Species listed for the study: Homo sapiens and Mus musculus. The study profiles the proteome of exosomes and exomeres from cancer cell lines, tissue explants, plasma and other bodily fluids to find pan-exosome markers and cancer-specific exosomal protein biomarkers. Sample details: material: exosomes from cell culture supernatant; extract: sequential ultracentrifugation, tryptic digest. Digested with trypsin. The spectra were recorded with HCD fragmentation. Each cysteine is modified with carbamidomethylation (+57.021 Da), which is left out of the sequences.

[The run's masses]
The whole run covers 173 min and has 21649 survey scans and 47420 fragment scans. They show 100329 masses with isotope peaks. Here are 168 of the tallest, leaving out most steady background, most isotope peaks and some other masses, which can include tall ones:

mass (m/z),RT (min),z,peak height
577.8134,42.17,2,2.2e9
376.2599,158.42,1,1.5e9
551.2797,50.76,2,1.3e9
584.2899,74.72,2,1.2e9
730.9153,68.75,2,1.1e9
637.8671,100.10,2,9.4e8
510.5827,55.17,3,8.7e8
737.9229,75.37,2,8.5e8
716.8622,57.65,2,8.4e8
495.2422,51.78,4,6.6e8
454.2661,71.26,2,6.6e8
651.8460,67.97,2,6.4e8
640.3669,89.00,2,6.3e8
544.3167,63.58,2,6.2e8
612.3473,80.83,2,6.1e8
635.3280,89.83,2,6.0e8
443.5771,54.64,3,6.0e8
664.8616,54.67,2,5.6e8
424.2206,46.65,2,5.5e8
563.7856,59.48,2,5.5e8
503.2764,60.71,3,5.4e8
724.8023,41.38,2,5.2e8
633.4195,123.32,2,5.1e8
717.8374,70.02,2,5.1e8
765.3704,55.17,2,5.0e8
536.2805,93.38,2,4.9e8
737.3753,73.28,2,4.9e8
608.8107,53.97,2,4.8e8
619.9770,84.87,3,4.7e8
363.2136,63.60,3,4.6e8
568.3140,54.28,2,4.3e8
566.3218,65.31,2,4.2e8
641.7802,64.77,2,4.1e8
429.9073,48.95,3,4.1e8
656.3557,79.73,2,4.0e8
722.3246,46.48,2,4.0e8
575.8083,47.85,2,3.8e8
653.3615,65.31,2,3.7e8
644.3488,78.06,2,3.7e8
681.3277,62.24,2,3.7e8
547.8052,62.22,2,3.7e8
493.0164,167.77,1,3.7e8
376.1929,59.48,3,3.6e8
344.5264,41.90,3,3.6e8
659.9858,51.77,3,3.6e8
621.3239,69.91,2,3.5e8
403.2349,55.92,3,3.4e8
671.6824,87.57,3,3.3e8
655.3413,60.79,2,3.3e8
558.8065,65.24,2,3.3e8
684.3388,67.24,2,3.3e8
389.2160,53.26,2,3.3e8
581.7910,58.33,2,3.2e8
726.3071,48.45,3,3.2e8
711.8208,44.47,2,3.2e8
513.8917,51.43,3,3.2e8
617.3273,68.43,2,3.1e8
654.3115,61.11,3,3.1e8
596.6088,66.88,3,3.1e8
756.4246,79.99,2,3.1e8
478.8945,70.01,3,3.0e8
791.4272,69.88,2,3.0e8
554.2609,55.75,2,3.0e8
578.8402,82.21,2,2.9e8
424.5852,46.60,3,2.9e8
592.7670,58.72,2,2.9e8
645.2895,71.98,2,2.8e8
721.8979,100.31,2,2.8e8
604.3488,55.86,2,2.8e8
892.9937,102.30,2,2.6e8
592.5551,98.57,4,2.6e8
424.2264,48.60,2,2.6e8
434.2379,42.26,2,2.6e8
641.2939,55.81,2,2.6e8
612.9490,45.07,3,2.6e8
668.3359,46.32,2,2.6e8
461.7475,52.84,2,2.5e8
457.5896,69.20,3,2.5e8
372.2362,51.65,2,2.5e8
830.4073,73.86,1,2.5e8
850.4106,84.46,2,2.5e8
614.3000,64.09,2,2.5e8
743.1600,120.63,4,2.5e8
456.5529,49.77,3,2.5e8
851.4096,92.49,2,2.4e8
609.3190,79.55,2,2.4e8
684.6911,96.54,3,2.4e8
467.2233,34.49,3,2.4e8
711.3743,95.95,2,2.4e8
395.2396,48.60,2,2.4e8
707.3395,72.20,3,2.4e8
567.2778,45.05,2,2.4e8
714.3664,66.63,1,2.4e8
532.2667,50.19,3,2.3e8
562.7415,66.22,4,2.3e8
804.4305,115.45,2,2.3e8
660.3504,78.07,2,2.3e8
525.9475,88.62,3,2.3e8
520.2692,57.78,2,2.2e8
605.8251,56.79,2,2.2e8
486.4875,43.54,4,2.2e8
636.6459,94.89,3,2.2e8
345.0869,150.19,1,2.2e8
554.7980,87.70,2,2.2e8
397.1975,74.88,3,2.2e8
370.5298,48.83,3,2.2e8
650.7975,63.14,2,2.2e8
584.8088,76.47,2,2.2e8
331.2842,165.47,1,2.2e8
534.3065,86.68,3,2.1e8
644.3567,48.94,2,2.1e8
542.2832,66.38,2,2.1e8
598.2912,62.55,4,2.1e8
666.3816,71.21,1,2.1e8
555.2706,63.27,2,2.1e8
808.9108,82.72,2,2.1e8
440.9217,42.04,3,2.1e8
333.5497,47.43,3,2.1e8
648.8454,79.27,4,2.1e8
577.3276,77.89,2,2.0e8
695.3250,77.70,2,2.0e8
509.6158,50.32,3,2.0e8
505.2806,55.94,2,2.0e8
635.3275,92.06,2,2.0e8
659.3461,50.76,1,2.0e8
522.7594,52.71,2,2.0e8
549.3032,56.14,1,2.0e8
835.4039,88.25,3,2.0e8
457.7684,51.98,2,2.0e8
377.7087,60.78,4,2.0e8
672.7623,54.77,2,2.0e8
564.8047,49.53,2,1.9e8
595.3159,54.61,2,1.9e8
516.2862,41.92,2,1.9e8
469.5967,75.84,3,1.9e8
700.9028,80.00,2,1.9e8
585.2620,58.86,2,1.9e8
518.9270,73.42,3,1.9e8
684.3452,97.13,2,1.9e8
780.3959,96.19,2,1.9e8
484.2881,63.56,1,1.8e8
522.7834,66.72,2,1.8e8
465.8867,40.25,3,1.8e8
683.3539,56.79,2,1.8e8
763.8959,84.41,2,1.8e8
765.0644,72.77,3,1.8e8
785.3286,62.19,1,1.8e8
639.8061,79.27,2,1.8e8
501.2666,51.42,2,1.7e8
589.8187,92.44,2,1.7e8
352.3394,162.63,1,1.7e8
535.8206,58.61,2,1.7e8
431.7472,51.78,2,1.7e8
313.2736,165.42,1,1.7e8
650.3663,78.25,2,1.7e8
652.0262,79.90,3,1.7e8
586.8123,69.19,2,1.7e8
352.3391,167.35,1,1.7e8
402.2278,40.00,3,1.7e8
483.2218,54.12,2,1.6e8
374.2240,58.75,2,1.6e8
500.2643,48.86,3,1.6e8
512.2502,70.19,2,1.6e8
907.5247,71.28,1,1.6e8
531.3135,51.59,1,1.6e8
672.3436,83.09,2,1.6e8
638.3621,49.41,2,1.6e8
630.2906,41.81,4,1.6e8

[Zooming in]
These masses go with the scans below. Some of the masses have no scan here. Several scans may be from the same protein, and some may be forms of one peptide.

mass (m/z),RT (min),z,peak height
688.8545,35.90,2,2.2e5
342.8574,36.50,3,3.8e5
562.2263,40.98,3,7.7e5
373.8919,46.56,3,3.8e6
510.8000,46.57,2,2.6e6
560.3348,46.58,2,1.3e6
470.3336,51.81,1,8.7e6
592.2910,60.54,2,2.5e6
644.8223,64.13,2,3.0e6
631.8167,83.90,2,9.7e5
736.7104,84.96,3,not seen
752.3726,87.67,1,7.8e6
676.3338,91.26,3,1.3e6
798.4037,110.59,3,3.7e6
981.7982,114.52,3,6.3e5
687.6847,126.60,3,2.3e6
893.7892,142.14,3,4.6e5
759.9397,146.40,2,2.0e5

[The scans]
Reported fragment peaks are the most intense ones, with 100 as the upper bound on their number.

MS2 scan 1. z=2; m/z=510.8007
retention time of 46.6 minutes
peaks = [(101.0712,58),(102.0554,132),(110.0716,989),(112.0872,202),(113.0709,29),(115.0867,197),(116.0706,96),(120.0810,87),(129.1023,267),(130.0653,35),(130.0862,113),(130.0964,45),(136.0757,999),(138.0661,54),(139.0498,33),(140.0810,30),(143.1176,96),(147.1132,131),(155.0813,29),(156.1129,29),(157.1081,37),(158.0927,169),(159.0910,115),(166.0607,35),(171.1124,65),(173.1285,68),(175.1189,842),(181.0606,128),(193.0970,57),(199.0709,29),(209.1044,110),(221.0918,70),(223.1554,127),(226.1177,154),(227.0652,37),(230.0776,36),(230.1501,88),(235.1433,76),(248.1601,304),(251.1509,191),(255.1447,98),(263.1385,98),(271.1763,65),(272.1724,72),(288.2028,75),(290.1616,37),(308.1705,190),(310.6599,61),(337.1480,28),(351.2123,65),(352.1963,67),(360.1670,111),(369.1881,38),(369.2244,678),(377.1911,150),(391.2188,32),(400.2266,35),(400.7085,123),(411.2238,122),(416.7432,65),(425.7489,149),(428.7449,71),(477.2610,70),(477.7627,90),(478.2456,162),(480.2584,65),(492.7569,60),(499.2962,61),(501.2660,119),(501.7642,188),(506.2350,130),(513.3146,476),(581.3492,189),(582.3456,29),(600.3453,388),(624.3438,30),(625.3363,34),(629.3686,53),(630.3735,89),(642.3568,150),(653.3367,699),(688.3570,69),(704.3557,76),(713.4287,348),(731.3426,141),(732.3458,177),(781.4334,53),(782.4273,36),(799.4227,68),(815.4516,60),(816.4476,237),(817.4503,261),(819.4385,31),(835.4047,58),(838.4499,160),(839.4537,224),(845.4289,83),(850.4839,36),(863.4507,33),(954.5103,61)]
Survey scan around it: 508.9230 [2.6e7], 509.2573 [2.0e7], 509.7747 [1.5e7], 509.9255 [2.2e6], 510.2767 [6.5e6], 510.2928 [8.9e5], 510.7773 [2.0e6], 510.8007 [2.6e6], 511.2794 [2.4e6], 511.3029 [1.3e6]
Ions assigned:
101.0712  immonium Q
110.0716  immonium H
112.0872  immonium R-NH3
143.1176  a(2)
157.1081  y(1)-H2O
158.0927  y(1)-NH3
171.1124  b(2)
175.1189  y(1)
255.1447  y(2)-NH3
272.1724  y(2)
290.1616  b(3)-H2O
308.1705  b(3)
352.1963  int(HLT)
400.2266  y(3)
416.7432  y(7)-H2O++
425.7489  y(7)++
499.2962  y(4)
600.3453  y(5)
713.4287  y(6)
850.4839  y(7)
First choice: VAHLTVQPR
Confidence: almost certain, 99%
Source protein: Peroxidasin homolog (PXDN, Q92626)

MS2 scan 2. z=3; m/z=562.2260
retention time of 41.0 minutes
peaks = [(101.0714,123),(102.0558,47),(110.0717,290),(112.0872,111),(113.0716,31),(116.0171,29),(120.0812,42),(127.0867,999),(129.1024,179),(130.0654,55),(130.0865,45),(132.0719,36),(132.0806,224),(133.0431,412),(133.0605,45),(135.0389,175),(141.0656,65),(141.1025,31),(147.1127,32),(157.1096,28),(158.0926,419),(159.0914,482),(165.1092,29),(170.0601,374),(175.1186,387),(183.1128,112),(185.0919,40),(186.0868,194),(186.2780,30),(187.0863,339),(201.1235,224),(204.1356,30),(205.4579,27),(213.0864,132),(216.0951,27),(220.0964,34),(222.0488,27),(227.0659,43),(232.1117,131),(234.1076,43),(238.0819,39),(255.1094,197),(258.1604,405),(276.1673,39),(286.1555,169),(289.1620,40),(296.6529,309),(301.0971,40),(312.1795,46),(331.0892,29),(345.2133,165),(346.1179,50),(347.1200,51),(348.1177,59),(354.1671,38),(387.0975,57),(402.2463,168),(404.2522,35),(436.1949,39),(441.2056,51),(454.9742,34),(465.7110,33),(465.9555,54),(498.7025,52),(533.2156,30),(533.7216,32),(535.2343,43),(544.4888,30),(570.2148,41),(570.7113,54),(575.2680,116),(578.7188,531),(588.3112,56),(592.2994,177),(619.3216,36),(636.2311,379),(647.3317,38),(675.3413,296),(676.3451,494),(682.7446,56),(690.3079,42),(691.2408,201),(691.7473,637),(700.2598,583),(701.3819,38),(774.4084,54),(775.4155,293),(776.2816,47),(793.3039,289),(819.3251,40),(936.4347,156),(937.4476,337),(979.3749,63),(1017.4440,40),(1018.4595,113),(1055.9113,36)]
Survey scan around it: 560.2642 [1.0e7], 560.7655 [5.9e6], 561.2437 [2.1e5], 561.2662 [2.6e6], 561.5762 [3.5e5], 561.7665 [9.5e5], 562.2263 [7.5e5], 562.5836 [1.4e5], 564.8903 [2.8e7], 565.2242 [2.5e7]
Ions assigned:
101.0714  immonium Q
102.0558  immonium E
112.0872  immonium R-NH3
133.0431  immonium C(cam)
157.1096  y(1)-H2O
158.0926  y(1)-NH3
159.0914  immonium W
175.1186  y(1)
258.1604  a(2)
276.1673  y(2)
286.1555  b(2)
296.6529  y(4)++
354.1671  y(5)++
498.7025  y(7)++
533.2156  int(DCRT)
575.2680  y(4)-NH3
578.7188  y(8)++
592.2994  y(4)
636.2311  y(9)++
691.7473  y(10)-NH3++
700.2598  y(10)++
793.3039  y(11)++
979.3749  y(7)-NH3
First choice: VWQDCCEDCRTR
Confidence: almost certain, 99%
Source protein: Peroxidasin homolog (PXDN, Q92626)

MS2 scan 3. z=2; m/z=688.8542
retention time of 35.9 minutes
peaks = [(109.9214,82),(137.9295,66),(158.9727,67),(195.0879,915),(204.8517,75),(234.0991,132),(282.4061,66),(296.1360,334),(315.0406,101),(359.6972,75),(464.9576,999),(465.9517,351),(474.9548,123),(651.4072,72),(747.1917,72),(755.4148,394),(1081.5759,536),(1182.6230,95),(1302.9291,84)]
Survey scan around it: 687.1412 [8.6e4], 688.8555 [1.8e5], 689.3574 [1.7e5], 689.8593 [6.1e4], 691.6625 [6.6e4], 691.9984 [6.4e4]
Ions assigned:
195.0879  b(2)
296.1360  b(3)
755.4148  y(7)
1081.5759  y(10)
1182.6230  y(11)
First choice: GHTPTQPGALNQR
Confidence: highly likely, 85%
Not ruled out: other - less likely, 15%
Source protein: Basement membrane-specific heparan sulfate proteoglycan core protein (HSPG2, P98160)

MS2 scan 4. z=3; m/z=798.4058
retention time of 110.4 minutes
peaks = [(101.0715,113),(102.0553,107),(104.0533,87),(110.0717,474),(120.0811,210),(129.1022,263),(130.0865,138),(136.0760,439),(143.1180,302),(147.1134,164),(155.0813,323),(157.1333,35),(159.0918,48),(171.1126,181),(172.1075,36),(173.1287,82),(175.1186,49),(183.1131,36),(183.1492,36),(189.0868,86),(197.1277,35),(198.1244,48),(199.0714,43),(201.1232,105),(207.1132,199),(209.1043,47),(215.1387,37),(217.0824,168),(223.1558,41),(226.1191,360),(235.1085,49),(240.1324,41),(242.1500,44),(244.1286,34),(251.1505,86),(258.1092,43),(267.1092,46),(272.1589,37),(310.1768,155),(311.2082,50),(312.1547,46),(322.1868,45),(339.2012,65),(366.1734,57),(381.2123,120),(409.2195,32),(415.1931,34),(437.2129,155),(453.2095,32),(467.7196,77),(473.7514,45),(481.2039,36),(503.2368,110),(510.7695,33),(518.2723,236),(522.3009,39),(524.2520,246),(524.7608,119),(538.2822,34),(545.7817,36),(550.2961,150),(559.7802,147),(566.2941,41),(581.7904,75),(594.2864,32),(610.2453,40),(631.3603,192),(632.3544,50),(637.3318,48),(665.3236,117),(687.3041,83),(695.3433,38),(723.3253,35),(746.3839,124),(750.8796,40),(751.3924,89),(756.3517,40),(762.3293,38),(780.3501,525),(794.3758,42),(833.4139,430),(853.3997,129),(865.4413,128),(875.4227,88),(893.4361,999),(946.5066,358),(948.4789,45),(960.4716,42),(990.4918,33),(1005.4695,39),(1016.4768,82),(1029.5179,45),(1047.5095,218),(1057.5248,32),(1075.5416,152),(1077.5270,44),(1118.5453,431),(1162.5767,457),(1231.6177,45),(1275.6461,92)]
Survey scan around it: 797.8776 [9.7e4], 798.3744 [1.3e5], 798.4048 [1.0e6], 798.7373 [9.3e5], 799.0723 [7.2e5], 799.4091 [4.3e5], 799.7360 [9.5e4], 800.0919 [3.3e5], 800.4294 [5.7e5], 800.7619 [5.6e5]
Ions assigned: none
First choice: not identified

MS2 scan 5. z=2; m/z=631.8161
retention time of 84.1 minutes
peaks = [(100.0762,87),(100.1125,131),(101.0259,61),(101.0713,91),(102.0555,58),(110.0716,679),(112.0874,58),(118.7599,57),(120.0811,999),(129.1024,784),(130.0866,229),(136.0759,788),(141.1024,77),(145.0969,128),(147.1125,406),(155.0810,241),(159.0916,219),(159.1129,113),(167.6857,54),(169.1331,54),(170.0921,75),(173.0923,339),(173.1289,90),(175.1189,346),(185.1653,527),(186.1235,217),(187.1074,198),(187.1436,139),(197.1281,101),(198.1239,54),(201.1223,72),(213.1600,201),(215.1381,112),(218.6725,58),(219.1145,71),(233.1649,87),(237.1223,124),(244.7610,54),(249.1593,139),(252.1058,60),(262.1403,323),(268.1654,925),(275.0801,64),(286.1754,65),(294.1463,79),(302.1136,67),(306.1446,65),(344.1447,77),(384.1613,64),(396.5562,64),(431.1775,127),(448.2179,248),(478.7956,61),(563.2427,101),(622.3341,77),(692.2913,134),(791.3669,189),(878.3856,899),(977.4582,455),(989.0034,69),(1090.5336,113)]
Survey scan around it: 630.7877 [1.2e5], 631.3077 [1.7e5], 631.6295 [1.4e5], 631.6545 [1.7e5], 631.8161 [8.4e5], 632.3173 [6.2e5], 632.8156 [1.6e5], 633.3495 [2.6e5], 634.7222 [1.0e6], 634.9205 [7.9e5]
Ions assigned:
102.0555  immonium E
129.1024  y(1)-H2O
130.0866  y(1)-NH3
145.0969  a(2)
147.1125  y(1)
155.0810  b(2)-H2O
159.0916  immonium W
159.1129  int(VS-CO)
173.0923  b(2)
185.1653  int(IV-CO)
187.1074  int(VS)
187.1436  int(TI-CO)
197.1281  int(TI-H2O)
213.1600  int(IV)
215.1381  int(TI)
262.1403  y(2)
268.1654  b(3)-H2O
286.1754  b(3)
302.1136  int(DW)
344.1447  int(VED)
431.1775  y(7)-NH3++
448.2179  y(3)
563.2427  y(4)
692.2913  y(5)
791.3669  y(6)
878.3856  y(7)
977.4582  y(8)
1090.5336  y(9)
First choice: ATIVSVEDWDK
Confidence: almost certain, 99%
Source protein: E3 ubiquitin-protein ligase RNF123 (Rnf123, Q5XPI3, Mus musculus)

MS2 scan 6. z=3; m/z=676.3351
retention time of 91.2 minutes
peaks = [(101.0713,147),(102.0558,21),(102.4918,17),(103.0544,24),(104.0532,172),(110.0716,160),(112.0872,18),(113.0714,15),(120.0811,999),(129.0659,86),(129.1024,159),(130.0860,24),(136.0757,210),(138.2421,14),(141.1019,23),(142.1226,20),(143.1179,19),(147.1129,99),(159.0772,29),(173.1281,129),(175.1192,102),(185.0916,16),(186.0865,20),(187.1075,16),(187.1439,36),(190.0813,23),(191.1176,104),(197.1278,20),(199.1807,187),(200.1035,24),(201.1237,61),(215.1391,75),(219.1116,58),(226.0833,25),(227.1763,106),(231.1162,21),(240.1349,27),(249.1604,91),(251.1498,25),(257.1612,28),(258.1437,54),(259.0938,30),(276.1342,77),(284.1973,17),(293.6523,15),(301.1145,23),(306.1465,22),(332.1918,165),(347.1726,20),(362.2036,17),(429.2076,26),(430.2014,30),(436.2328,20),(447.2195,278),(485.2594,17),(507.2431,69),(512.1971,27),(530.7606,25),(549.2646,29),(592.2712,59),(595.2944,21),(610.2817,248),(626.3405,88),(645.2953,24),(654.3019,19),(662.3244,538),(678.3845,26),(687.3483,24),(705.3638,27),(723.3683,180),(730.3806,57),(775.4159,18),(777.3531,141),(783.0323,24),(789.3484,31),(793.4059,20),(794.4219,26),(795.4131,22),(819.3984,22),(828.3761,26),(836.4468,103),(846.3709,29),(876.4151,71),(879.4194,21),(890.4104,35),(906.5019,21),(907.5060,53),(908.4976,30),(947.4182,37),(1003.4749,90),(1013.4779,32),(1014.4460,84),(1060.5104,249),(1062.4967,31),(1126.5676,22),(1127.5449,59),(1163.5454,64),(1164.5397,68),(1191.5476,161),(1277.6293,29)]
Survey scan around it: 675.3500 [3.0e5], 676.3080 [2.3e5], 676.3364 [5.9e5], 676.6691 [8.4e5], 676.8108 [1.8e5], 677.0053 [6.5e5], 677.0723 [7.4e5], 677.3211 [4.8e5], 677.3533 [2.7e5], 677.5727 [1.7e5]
Ions assigned:
101.0713  immonium Q
104.0532  immonium M
112.0872  immonium R-NH3
120.0811  immonium F
129.1024  y(1)-H2O
130.0860  y(1)-NH3
136.0757  immonium Y
147.1129  y(1)
159.0772  int(SA)
186.0865  int(GQ)
187.1439  a(2)
197.1278  b(2)-H2O
199.1807  int(LL-CO)
215.1391  b(2)
227.1763  int(LL)
257.1612  y(2)-H2O
258.1437  y(2)-NH3
301.1145  int(N[Deamidated]GQ)
332.1918  y(3)
362.2036  b(3)
429.2076  y(4)-H2O
447.2195  y(4)
530.7606  b(10)++
610.2817  y(5)
723.3683  y(6)
730.3806  b(6)
836.4468  y(7)
1003.4749  b(9)
1060.5104  b(10)
1163.5454  a(11)
1164.5397  a(11) isotope
1191.5476  b(11)
First choice: ITFRPDSADGMLLYN[Deamidated]GQK
Confidence: almost certain, 99%
Source protein: Basement membrane-specific heparan sulfate proteoglycan core protein (HSPG2, P98160)

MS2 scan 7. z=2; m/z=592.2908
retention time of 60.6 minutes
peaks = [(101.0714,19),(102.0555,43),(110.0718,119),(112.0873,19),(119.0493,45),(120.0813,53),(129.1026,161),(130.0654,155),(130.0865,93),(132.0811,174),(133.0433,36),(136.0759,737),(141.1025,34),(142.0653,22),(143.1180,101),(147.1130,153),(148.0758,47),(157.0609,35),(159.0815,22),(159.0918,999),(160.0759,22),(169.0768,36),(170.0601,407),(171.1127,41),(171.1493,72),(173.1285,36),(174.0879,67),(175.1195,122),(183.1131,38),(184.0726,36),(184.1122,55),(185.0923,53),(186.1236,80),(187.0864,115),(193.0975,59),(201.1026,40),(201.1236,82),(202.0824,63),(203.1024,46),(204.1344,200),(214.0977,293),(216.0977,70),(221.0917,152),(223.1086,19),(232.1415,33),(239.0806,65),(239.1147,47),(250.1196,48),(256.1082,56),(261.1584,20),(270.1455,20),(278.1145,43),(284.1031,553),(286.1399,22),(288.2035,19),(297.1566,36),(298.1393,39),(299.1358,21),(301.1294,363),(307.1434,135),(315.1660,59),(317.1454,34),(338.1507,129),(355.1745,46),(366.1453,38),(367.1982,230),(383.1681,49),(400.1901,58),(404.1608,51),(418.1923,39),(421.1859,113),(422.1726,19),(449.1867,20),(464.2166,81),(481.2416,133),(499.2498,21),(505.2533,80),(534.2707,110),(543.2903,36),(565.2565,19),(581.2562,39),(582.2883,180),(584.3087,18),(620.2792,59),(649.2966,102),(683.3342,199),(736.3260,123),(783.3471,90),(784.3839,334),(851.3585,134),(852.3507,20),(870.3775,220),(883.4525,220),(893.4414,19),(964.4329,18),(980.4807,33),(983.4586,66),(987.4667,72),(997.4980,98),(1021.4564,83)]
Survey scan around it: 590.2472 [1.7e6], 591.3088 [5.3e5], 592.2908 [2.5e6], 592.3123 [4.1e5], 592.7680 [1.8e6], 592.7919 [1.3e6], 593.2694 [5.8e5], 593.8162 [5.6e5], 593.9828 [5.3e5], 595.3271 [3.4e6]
Ions assigned:
129.1026  y(1)-H2O
130.0865  y(1)-NH3
136.0759  immonium Y
147.1130  y(1)
159.0918  immonium W
173.1285  int(VT-CO)
183.1131  int(VT-H2O)
185.0923  int(TT-H2O)
186.1236  y(2)-H2O
201.1236  int(VT)
203.1024  int(TT)
204.1344  y(2)
216.0977  int(TN)
250.1196  int(NY-CO)
278.1145  int(NY)
284.1031  b(2)-NH3
297.1566  int(NVT-H2O)
299.1358  int(TTN-H2O)
301.1294  b(2)
315.1660  int(NVT)
317.1454  int(TTN)
367.1982  y(3)
383.1681  b(3)-NH3
418.1923  int(TTTN)
464.2166  y(4)-NH3
481.2416  y(4)
499.2498  y(9)++
565.2565  y(5)-NH3
582.2883  y(5)
683.3342  y(6)
784.3839  y(7)
883.4525  y(8)
997.4980  y(9)
First choice: WNVTTTNYGK
Confidence: almost certain, 99%
Source protein: E3 ubiquitin-protein ligase RNF123 (Rnf123, Q5XPI3, Mus musculus)
Another precursor seems to contribute: YGLDSDLNCK/2 at m/z 592.77, with b(2) 221.0917, y(2) 307.1434, y(3) 421.1859, y(4) 534.2707, y(5) 649.2966, y(6) 736.3260, y(7) 851.3585, y(9) 1021.4564

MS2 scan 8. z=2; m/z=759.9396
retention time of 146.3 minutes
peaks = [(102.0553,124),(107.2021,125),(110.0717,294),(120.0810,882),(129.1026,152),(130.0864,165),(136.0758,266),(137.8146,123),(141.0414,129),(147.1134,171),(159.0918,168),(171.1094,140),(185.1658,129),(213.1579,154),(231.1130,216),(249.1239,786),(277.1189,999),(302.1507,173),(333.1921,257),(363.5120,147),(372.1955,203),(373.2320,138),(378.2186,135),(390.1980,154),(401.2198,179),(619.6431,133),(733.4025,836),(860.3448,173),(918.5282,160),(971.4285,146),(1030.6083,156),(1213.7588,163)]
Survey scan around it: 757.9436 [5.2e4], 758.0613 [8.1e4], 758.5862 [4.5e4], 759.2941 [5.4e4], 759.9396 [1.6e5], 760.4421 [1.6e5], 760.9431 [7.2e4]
Ions assigned:
102.0553  a(1)
120.0810  immonium F
129.1026  y(1)-H2O
130.0864  y(1)-NH3
147.1134  y(1)
159.0918  immonium W
185.1658  int(LV-CO)
213.1579  int(LV)
249.1239  a(2)
277.1189  b(2)
302.1507  int(PGF)
333.1921  y(2)
372.1955  b(3)-H2O
390.1980  b(3)
401.2198  int(PGFV)
733.4025  y(6)
1030.6083  y(9)
First choice: EFLVLALPGFVWK
Confidence: almost certain, 99%
Source protein: E3 ubiquitin-protein ligase HECTD3 (HECTD3, Q5T447)

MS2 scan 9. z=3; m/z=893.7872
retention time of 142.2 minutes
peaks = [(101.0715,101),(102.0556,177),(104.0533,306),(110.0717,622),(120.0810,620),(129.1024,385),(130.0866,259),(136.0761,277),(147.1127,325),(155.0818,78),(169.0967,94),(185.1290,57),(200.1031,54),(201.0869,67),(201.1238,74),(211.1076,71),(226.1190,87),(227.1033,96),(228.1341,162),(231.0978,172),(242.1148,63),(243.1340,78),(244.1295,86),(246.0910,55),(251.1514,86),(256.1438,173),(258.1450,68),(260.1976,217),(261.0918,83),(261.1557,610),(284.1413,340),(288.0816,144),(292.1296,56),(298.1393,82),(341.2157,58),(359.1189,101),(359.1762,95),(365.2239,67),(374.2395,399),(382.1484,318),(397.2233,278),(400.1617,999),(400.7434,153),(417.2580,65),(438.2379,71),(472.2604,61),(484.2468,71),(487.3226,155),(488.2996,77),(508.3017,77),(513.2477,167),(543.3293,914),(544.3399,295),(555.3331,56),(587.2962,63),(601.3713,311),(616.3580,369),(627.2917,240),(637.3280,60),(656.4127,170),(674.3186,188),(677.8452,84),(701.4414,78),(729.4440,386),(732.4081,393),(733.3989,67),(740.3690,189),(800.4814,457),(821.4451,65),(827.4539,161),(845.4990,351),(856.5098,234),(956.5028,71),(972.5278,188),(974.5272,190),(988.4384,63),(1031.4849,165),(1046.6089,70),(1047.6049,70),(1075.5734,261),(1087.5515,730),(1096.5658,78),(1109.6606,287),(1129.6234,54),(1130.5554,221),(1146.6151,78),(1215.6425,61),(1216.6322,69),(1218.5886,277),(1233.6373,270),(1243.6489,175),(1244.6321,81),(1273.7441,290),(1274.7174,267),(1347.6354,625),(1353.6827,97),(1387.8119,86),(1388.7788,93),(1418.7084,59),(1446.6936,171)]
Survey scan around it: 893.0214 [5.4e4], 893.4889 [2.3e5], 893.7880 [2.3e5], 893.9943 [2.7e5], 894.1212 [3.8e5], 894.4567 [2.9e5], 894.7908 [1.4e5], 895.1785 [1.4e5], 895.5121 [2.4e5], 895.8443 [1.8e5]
Ions assigned:
101.0715  immonium Q
102.0556  immonium E
104.0533  immonium M
120.0810  immonium F
129.1024  y(1)-H2O
130.0866  y(1)-NH3
147.1127  y(1)
185.1290  int(LA)
200.1031  int(AQ)
228.1341  int(NI)
231.0978  int(TE)
243.1340  int(EL)
244.1295  y(2)-NH3
246.0910  int(MN)
258.1450  int(VSA)
261.0918  int(ME)
261.1557  y(2)
288.0816  int(GDD)
341.2157  int(NIL)
359.1189  int(AGDD)
359.1762  int(LMN)
365.2239  b(6)++
374.2395  y(3)
400.7434  b(7)++
417.2580  b(3)
472.2604  int(LMNI)
487.3226  y(4)
488.2996  b(4)
601.3713  y(5)
616.3580  b(5)
674.3186  b(12)++
701.4414  a(6)
729.4440  b(6)
732.4081  y(6)
800.4814  b(7)
845.4990  y(7)
972.5278  b(9)
974.5272  y(8)
1031.4849  b(19)-NH3++
1075.5734  y(9)
1087.5515  b(10)
1146.6151  y(10)
1215.6425  y(11)-H2O
1216.6322  y(11)-NH3
1218.5886  b(11)
1233.6373  y(11)
1347.6354  b(12)
1418.7084  a(13)
1446.6936  b(13)
First choice: RLFAQLAGDDMEVSATELMNILNK
Confidence: almost certain, 99%
Source protein: Calpain small subunit 1 (CAPNS1, P04632)

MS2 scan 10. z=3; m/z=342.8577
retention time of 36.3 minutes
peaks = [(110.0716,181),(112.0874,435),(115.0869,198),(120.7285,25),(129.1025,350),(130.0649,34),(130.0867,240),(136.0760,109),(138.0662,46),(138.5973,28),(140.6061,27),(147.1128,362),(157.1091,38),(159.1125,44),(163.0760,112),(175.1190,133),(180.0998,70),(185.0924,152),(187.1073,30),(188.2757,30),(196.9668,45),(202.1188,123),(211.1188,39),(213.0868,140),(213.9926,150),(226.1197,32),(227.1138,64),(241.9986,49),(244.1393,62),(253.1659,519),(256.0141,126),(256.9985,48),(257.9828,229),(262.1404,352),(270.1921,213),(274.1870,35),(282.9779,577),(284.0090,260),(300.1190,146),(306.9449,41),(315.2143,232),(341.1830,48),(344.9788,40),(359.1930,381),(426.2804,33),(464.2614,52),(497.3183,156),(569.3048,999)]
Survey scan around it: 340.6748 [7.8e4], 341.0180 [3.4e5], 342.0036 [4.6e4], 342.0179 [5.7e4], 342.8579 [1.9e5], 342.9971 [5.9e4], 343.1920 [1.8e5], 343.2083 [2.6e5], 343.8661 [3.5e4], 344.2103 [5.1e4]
Ions assigned:
112.0874  immonium R-NH3
129.1025  y(1)-H2O
130.0867  y(1)-NH3
147.1128  y(1)
175.1190  b(3)-H2O++
180.0998  y(3)++
185.0924  int(PS)
213.0868  int(PD)
253.1659  b(2)-NH3
262.1404  y(2)
270.1921  b(2)
300.1190  int(PSD)
341.1830  y(3)-H2O
359.1930  y(3)
569.3048  b(5)
First choice: LRPSDVPDK
Confidence: almost certain, 98%
Source protein: Ectonucleotide pyrophosphatase/phosphodiesterase family member 1 (ENPP1, P22413)

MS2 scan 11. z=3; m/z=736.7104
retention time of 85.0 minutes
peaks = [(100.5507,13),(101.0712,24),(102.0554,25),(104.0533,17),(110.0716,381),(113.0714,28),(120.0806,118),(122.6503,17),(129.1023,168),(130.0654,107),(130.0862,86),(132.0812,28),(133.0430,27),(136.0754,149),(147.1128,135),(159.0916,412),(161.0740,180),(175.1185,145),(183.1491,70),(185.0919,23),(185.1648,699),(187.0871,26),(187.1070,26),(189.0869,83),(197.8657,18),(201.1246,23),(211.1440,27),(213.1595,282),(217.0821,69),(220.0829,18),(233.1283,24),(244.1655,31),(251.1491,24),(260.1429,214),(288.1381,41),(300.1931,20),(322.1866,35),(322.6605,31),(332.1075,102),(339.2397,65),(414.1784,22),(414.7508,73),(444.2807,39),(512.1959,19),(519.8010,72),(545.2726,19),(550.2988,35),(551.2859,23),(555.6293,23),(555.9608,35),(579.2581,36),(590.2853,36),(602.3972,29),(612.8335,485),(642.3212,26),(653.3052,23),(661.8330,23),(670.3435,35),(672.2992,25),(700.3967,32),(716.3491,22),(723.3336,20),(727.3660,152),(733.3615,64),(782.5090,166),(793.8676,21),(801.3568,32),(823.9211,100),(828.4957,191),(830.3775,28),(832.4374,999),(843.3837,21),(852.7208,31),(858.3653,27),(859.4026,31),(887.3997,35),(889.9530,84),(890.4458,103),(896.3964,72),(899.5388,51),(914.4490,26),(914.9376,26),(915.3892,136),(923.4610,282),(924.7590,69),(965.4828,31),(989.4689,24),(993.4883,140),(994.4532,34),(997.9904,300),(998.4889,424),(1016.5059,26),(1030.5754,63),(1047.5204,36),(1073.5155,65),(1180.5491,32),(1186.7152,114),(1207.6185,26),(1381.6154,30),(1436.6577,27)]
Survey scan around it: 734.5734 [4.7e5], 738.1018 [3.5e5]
Ions assigned:
102.0554  immonium E
110.0716  immonium H
159.0916  immonium W
175.1185  y(1)
183.1491  int(PI-CO)
185.1648  a(2)
187.1070  int(VS)
189.0869  int(SE-CO)
201.1246  int(VT)
211.1440  int(PI)
213.1595  b(2)
217.0821  int(SE)
300.1931  b(3)
332.1075  int(SED)
519.8010  y(8)++
612.8335  y(10)++
661.8330  y(11)-NH3++
670.3435  y(11)++
727.3660  y(12)++
823.9211  y(14)-NH3++
832.4374  y(14)++
889.9530  y(15)++
989.4689  y(17)-NH3++
997.9904  y(17)++
998.4889  y(17)++ isotope
1047.5204  y(18)++
1207.6185  y(10)-NH3
First choice: LVSEDPINDGEWHRVTALR via the M+1 peak
Confidence: almost certain, 99%
Source protein: Basement membrane-specific heparan sulfate proteoglycan core protein (HSPG2, P98160)

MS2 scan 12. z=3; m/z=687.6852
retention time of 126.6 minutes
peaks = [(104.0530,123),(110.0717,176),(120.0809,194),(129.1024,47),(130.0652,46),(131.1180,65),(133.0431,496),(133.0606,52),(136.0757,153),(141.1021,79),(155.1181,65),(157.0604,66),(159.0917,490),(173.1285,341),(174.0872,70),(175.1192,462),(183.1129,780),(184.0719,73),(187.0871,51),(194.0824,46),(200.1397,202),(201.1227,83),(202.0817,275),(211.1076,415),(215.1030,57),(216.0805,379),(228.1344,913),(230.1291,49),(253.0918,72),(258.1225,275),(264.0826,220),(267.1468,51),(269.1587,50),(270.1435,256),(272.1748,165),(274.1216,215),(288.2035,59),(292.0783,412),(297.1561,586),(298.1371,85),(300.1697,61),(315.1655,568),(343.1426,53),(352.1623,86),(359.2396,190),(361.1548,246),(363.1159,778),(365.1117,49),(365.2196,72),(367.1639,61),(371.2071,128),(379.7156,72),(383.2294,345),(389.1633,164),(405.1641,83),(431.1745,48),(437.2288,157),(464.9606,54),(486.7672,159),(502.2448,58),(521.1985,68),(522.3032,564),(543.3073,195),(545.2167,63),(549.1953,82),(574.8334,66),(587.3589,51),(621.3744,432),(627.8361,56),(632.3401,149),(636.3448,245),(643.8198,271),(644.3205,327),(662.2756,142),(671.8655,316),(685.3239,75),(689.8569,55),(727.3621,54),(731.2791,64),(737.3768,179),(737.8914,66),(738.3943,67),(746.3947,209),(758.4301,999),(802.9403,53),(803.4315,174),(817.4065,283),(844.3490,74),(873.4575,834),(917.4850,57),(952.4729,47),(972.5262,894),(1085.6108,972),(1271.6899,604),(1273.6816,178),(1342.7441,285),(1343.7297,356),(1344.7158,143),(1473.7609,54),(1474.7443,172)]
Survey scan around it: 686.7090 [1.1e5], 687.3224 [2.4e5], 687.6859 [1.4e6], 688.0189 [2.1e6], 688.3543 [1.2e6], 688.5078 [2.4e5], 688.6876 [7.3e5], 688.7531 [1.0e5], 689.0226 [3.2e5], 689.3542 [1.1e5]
Ions assigned:
104.0530  immonium M
110.0717  immonium H
133.0431  immonium C(cam)
136.0757  immonium Y
159.0917  immonium W
173.1285  int(SL-CO)
174.0872  int(NS-CO)
175.1192  y(1)
183.1129  int(SL-H2O)
184.0719  int(NS-H2O)
200.1397  a(2)
201.1227  int(SL)
202.0817  int(NS)
211.1076  b(2)-NH3
215.1030  int(VD)
228.1344  b(2)
230.1291  int(AW-CO)
253.0918  int(DH)
258.1225  int(AW)
264.0826  int(CM-CO)
272.1748  int(WL-CO)
274.1216  int(LC)
288.2035  y(2)
292.0783  int(CM)
297.1561  b(3)-H2O
298.1371  b(3)-NH3
300.1697  int(WL)
315.1655  b(3)
343.1426  int(SLC-H2O)
352.1623  int(VDH)
359.2396  y(3)
361.1548  int(SLC)
363.1159  int(CMA)
371.2071  y(6)-NH3++
379.7156  y(6)++
389.1633  int(MAW)
405.1641  int(LCM)
437.2288  y(7)++
486.7672  y(8)++
502.2448  int(MAWL)
522.3032  y(4)
543.3073  y(9)++
549.1953  int(CMAW)
621.3744  y(5)
627.8361  y(10)-NH3++
636.3448  y(10)++
671.8655  y(11)++
758.4301  y(6)
817.4065  y(13)++
873.4575  y(7)
972.5262  y(8)
1085.6108  y(9)
1271.6899  y(10)
1473.7609  y(12)
First choice: LNSLCMAWLVDHVYAIR
Confidence: almost certain, 99%
Source protein: Serine/threonine-protein phosphatase 2A 65 kDa regulatory subunit A alpha isoform (PPP2R1A, P30153) (or a close relative)

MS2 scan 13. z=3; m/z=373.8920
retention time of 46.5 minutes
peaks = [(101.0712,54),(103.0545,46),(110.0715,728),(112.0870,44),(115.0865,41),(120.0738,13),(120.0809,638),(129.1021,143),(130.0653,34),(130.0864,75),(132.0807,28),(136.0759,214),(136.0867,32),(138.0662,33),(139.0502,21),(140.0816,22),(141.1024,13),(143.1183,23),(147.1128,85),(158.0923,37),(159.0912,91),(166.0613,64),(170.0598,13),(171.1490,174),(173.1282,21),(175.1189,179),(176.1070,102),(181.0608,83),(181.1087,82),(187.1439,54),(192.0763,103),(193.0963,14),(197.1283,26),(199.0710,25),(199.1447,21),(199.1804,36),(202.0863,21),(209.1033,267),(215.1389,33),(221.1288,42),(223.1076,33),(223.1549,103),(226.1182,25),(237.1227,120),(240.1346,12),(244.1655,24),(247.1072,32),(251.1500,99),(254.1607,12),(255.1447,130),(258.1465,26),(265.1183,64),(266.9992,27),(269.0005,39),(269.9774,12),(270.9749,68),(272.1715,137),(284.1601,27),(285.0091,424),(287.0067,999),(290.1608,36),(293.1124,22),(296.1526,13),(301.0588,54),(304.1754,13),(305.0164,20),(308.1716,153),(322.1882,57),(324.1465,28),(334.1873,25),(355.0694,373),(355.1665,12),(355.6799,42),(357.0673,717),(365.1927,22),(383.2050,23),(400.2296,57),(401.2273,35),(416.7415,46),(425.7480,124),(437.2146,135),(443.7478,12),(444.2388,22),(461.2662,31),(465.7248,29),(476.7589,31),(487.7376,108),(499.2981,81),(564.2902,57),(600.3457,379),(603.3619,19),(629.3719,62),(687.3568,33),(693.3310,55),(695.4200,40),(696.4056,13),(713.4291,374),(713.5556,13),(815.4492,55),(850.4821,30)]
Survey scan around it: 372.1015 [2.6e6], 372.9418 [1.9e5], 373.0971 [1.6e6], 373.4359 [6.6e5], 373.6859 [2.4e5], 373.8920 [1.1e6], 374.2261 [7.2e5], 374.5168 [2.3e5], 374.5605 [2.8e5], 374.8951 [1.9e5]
Against scan 1, this peptide measures about 99.07 Da heavier. The two peak together, so the shorter may have broken off the longer in the ion source. The peaks in common include that scan's y(1), y(2), y(3), y(4), y(5), y(6), y(7) and y(7)++.
Ions assigned:
101.0712  immonium Q
110.0715  immonium H
112.0870  immonium R-NH3
158.0923  y(1)-NH3
171.1490  a(2)
175.1189  y(1)
199.1447  b(2)
254.1607  y(2)-H2O
255.1447  y(2)-NH3
272.1715  y(2)
308.1716  int(VAH)
322.1882  int(AHL)
383.2050  y(3)-NH3
400.2296  y(3)
416.7415  y(7)-H2O++
425.7480  y(7)++
461.2662  y(8)++
499.2981  y(4)
600.3457  y(5)
603.3619  b(6)-H2O
695.4200  y(6)-H2O
696.4056  y(6)-NH3
713.4291  y(6)
850.4821  y(7)
First choice: VVAHLTVQPR
Confidence: almost certain, 99%
Source protein: Peroxidasin homolog (PXDN, Q92626)

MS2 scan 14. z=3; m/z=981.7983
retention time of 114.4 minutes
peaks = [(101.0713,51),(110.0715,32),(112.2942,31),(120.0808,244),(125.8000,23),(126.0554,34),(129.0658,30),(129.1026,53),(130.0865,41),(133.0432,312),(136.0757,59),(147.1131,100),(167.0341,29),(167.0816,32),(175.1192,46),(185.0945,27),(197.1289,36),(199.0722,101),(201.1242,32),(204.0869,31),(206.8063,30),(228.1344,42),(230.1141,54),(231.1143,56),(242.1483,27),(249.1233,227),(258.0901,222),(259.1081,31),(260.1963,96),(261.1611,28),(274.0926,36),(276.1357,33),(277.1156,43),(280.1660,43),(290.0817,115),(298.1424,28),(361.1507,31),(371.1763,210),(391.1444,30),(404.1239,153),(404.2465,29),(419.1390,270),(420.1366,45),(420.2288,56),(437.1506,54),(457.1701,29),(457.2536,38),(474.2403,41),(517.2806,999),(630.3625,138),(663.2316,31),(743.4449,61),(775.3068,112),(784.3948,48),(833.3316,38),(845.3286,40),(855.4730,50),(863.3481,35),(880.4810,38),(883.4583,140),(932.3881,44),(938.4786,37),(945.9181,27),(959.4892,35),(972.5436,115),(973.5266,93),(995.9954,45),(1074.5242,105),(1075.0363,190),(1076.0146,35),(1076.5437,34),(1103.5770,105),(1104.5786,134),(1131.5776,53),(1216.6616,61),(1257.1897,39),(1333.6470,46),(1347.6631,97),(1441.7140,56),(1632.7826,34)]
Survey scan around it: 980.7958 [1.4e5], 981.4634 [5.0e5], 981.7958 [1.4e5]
Ions assigned:
101.0713  immonium Q
120.0808  immonium F
129.1026  y(1)-H2O
130.0865  y(1)-NH3
133.0432  immonium C(cam)
147.1131  y(1)
249.1233  a(2)
259.1081  b(2)-H2O
260.1963  y(2)
277.1156  b(2)
371.1763  int(LPC)
404.1239  int(CEN)
419.1390  b(3)-H2O
420.2288  y(3)
437.1506  b(3)
517.2806  y(4)
630.3625  y(5)
743.4449  y(6)
775.3068  b(6)-H2O
863.3481  b(14)++
1076.0146  y(18)++
First choice: EFCENLSADCREN[Deamidated]VIM[Oxidation]SQILPCIK
Confidence: more likely than not, 65%
Not ruled out: EFCENLSADCRENVIM[Oxidation]SQILPCIK via the M+1 peak - less likely, 25%; other - less likely, 10%
Deamidation and a 13C precursor both add about 1 Da.
Source protein: Serine/threonine-protein phosphatase 2A 65 kDa regulatory subunit A alpha isoform (PPP2R1A, P30153)

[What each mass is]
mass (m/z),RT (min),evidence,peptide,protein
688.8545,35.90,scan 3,GHTPTQPGALNQR,HSPG2
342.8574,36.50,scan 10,LRPSDVPDK,ENPP1
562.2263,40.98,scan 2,VWQDCCEDCRTR,PXDN
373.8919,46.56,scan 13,VVAHLTVQPR,PXDN
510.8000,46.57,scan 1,VAHLTVQPR,PXDN
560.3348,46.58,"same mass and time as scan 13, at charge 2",VVAHLTVQPR,PXDN
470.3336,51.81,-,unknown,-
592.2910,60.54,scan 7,WNVTTTNYGK,Rnf123
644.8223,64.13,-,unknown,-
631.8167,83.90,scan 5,ATIVSVEDWDK,Rnf123
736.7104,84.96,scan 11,LVSEDPINDGEWHRVTALR via the M+1 peak,HSPG2
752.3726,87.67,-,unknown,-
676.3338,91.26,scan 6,ITFRPDSADGMLLYN[Deamidated]GQK,HSPG2
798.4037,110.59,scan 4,unknown,-
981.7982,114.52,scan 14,EFCENLSADCREN[Deamidated]VIM[Oxidation]SQILPCIK (uncertain),PPP2R1A
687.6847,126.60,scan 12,LNSLCMAWLVDHVYAIR,PPP2R1A (or a close relative)
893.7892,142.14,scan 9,RLFAQLAGDDMEVSATELMNILNK,CAPNS1
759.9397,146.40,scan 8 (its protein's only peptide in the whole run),EFLVLALPGFVWK,HECTD3 (rests on one peptide)

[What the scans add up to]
- Scans 1, 2 and 13: 3 peptides of Peroxidasin homolog (PXDN, Q92626). These scans cover residues 513-522 and 1311-1322 of its 1479 residues.
- Scans 3, 6 and 11: 3 peptides of Basement membrane-specific heparan sulfate proteoglycan core protein (HSPG2, P98160). These scans cover residues 648-660, 3690-3707 and 4282-4300 of its 4391 residues.
- Scans 5 and 7: 2 peptides of E3 ubiquitin-protein ligase RNF123 (Rnf123, Q5XPI3, Mus musculus). These scans cover residues 181-190 and 1293-1303 of its 1314 residues.
- Scans 12 and 14: 2 peptides of Serine/threonine-protein phosphatase 2A 65 kDa regulatory subunit A alpha isoform (PPP2R1A, P30153). These scans cover residues 308-331 and 443-459 of its 589 residues. 1 of the peptides could also come from a close relative.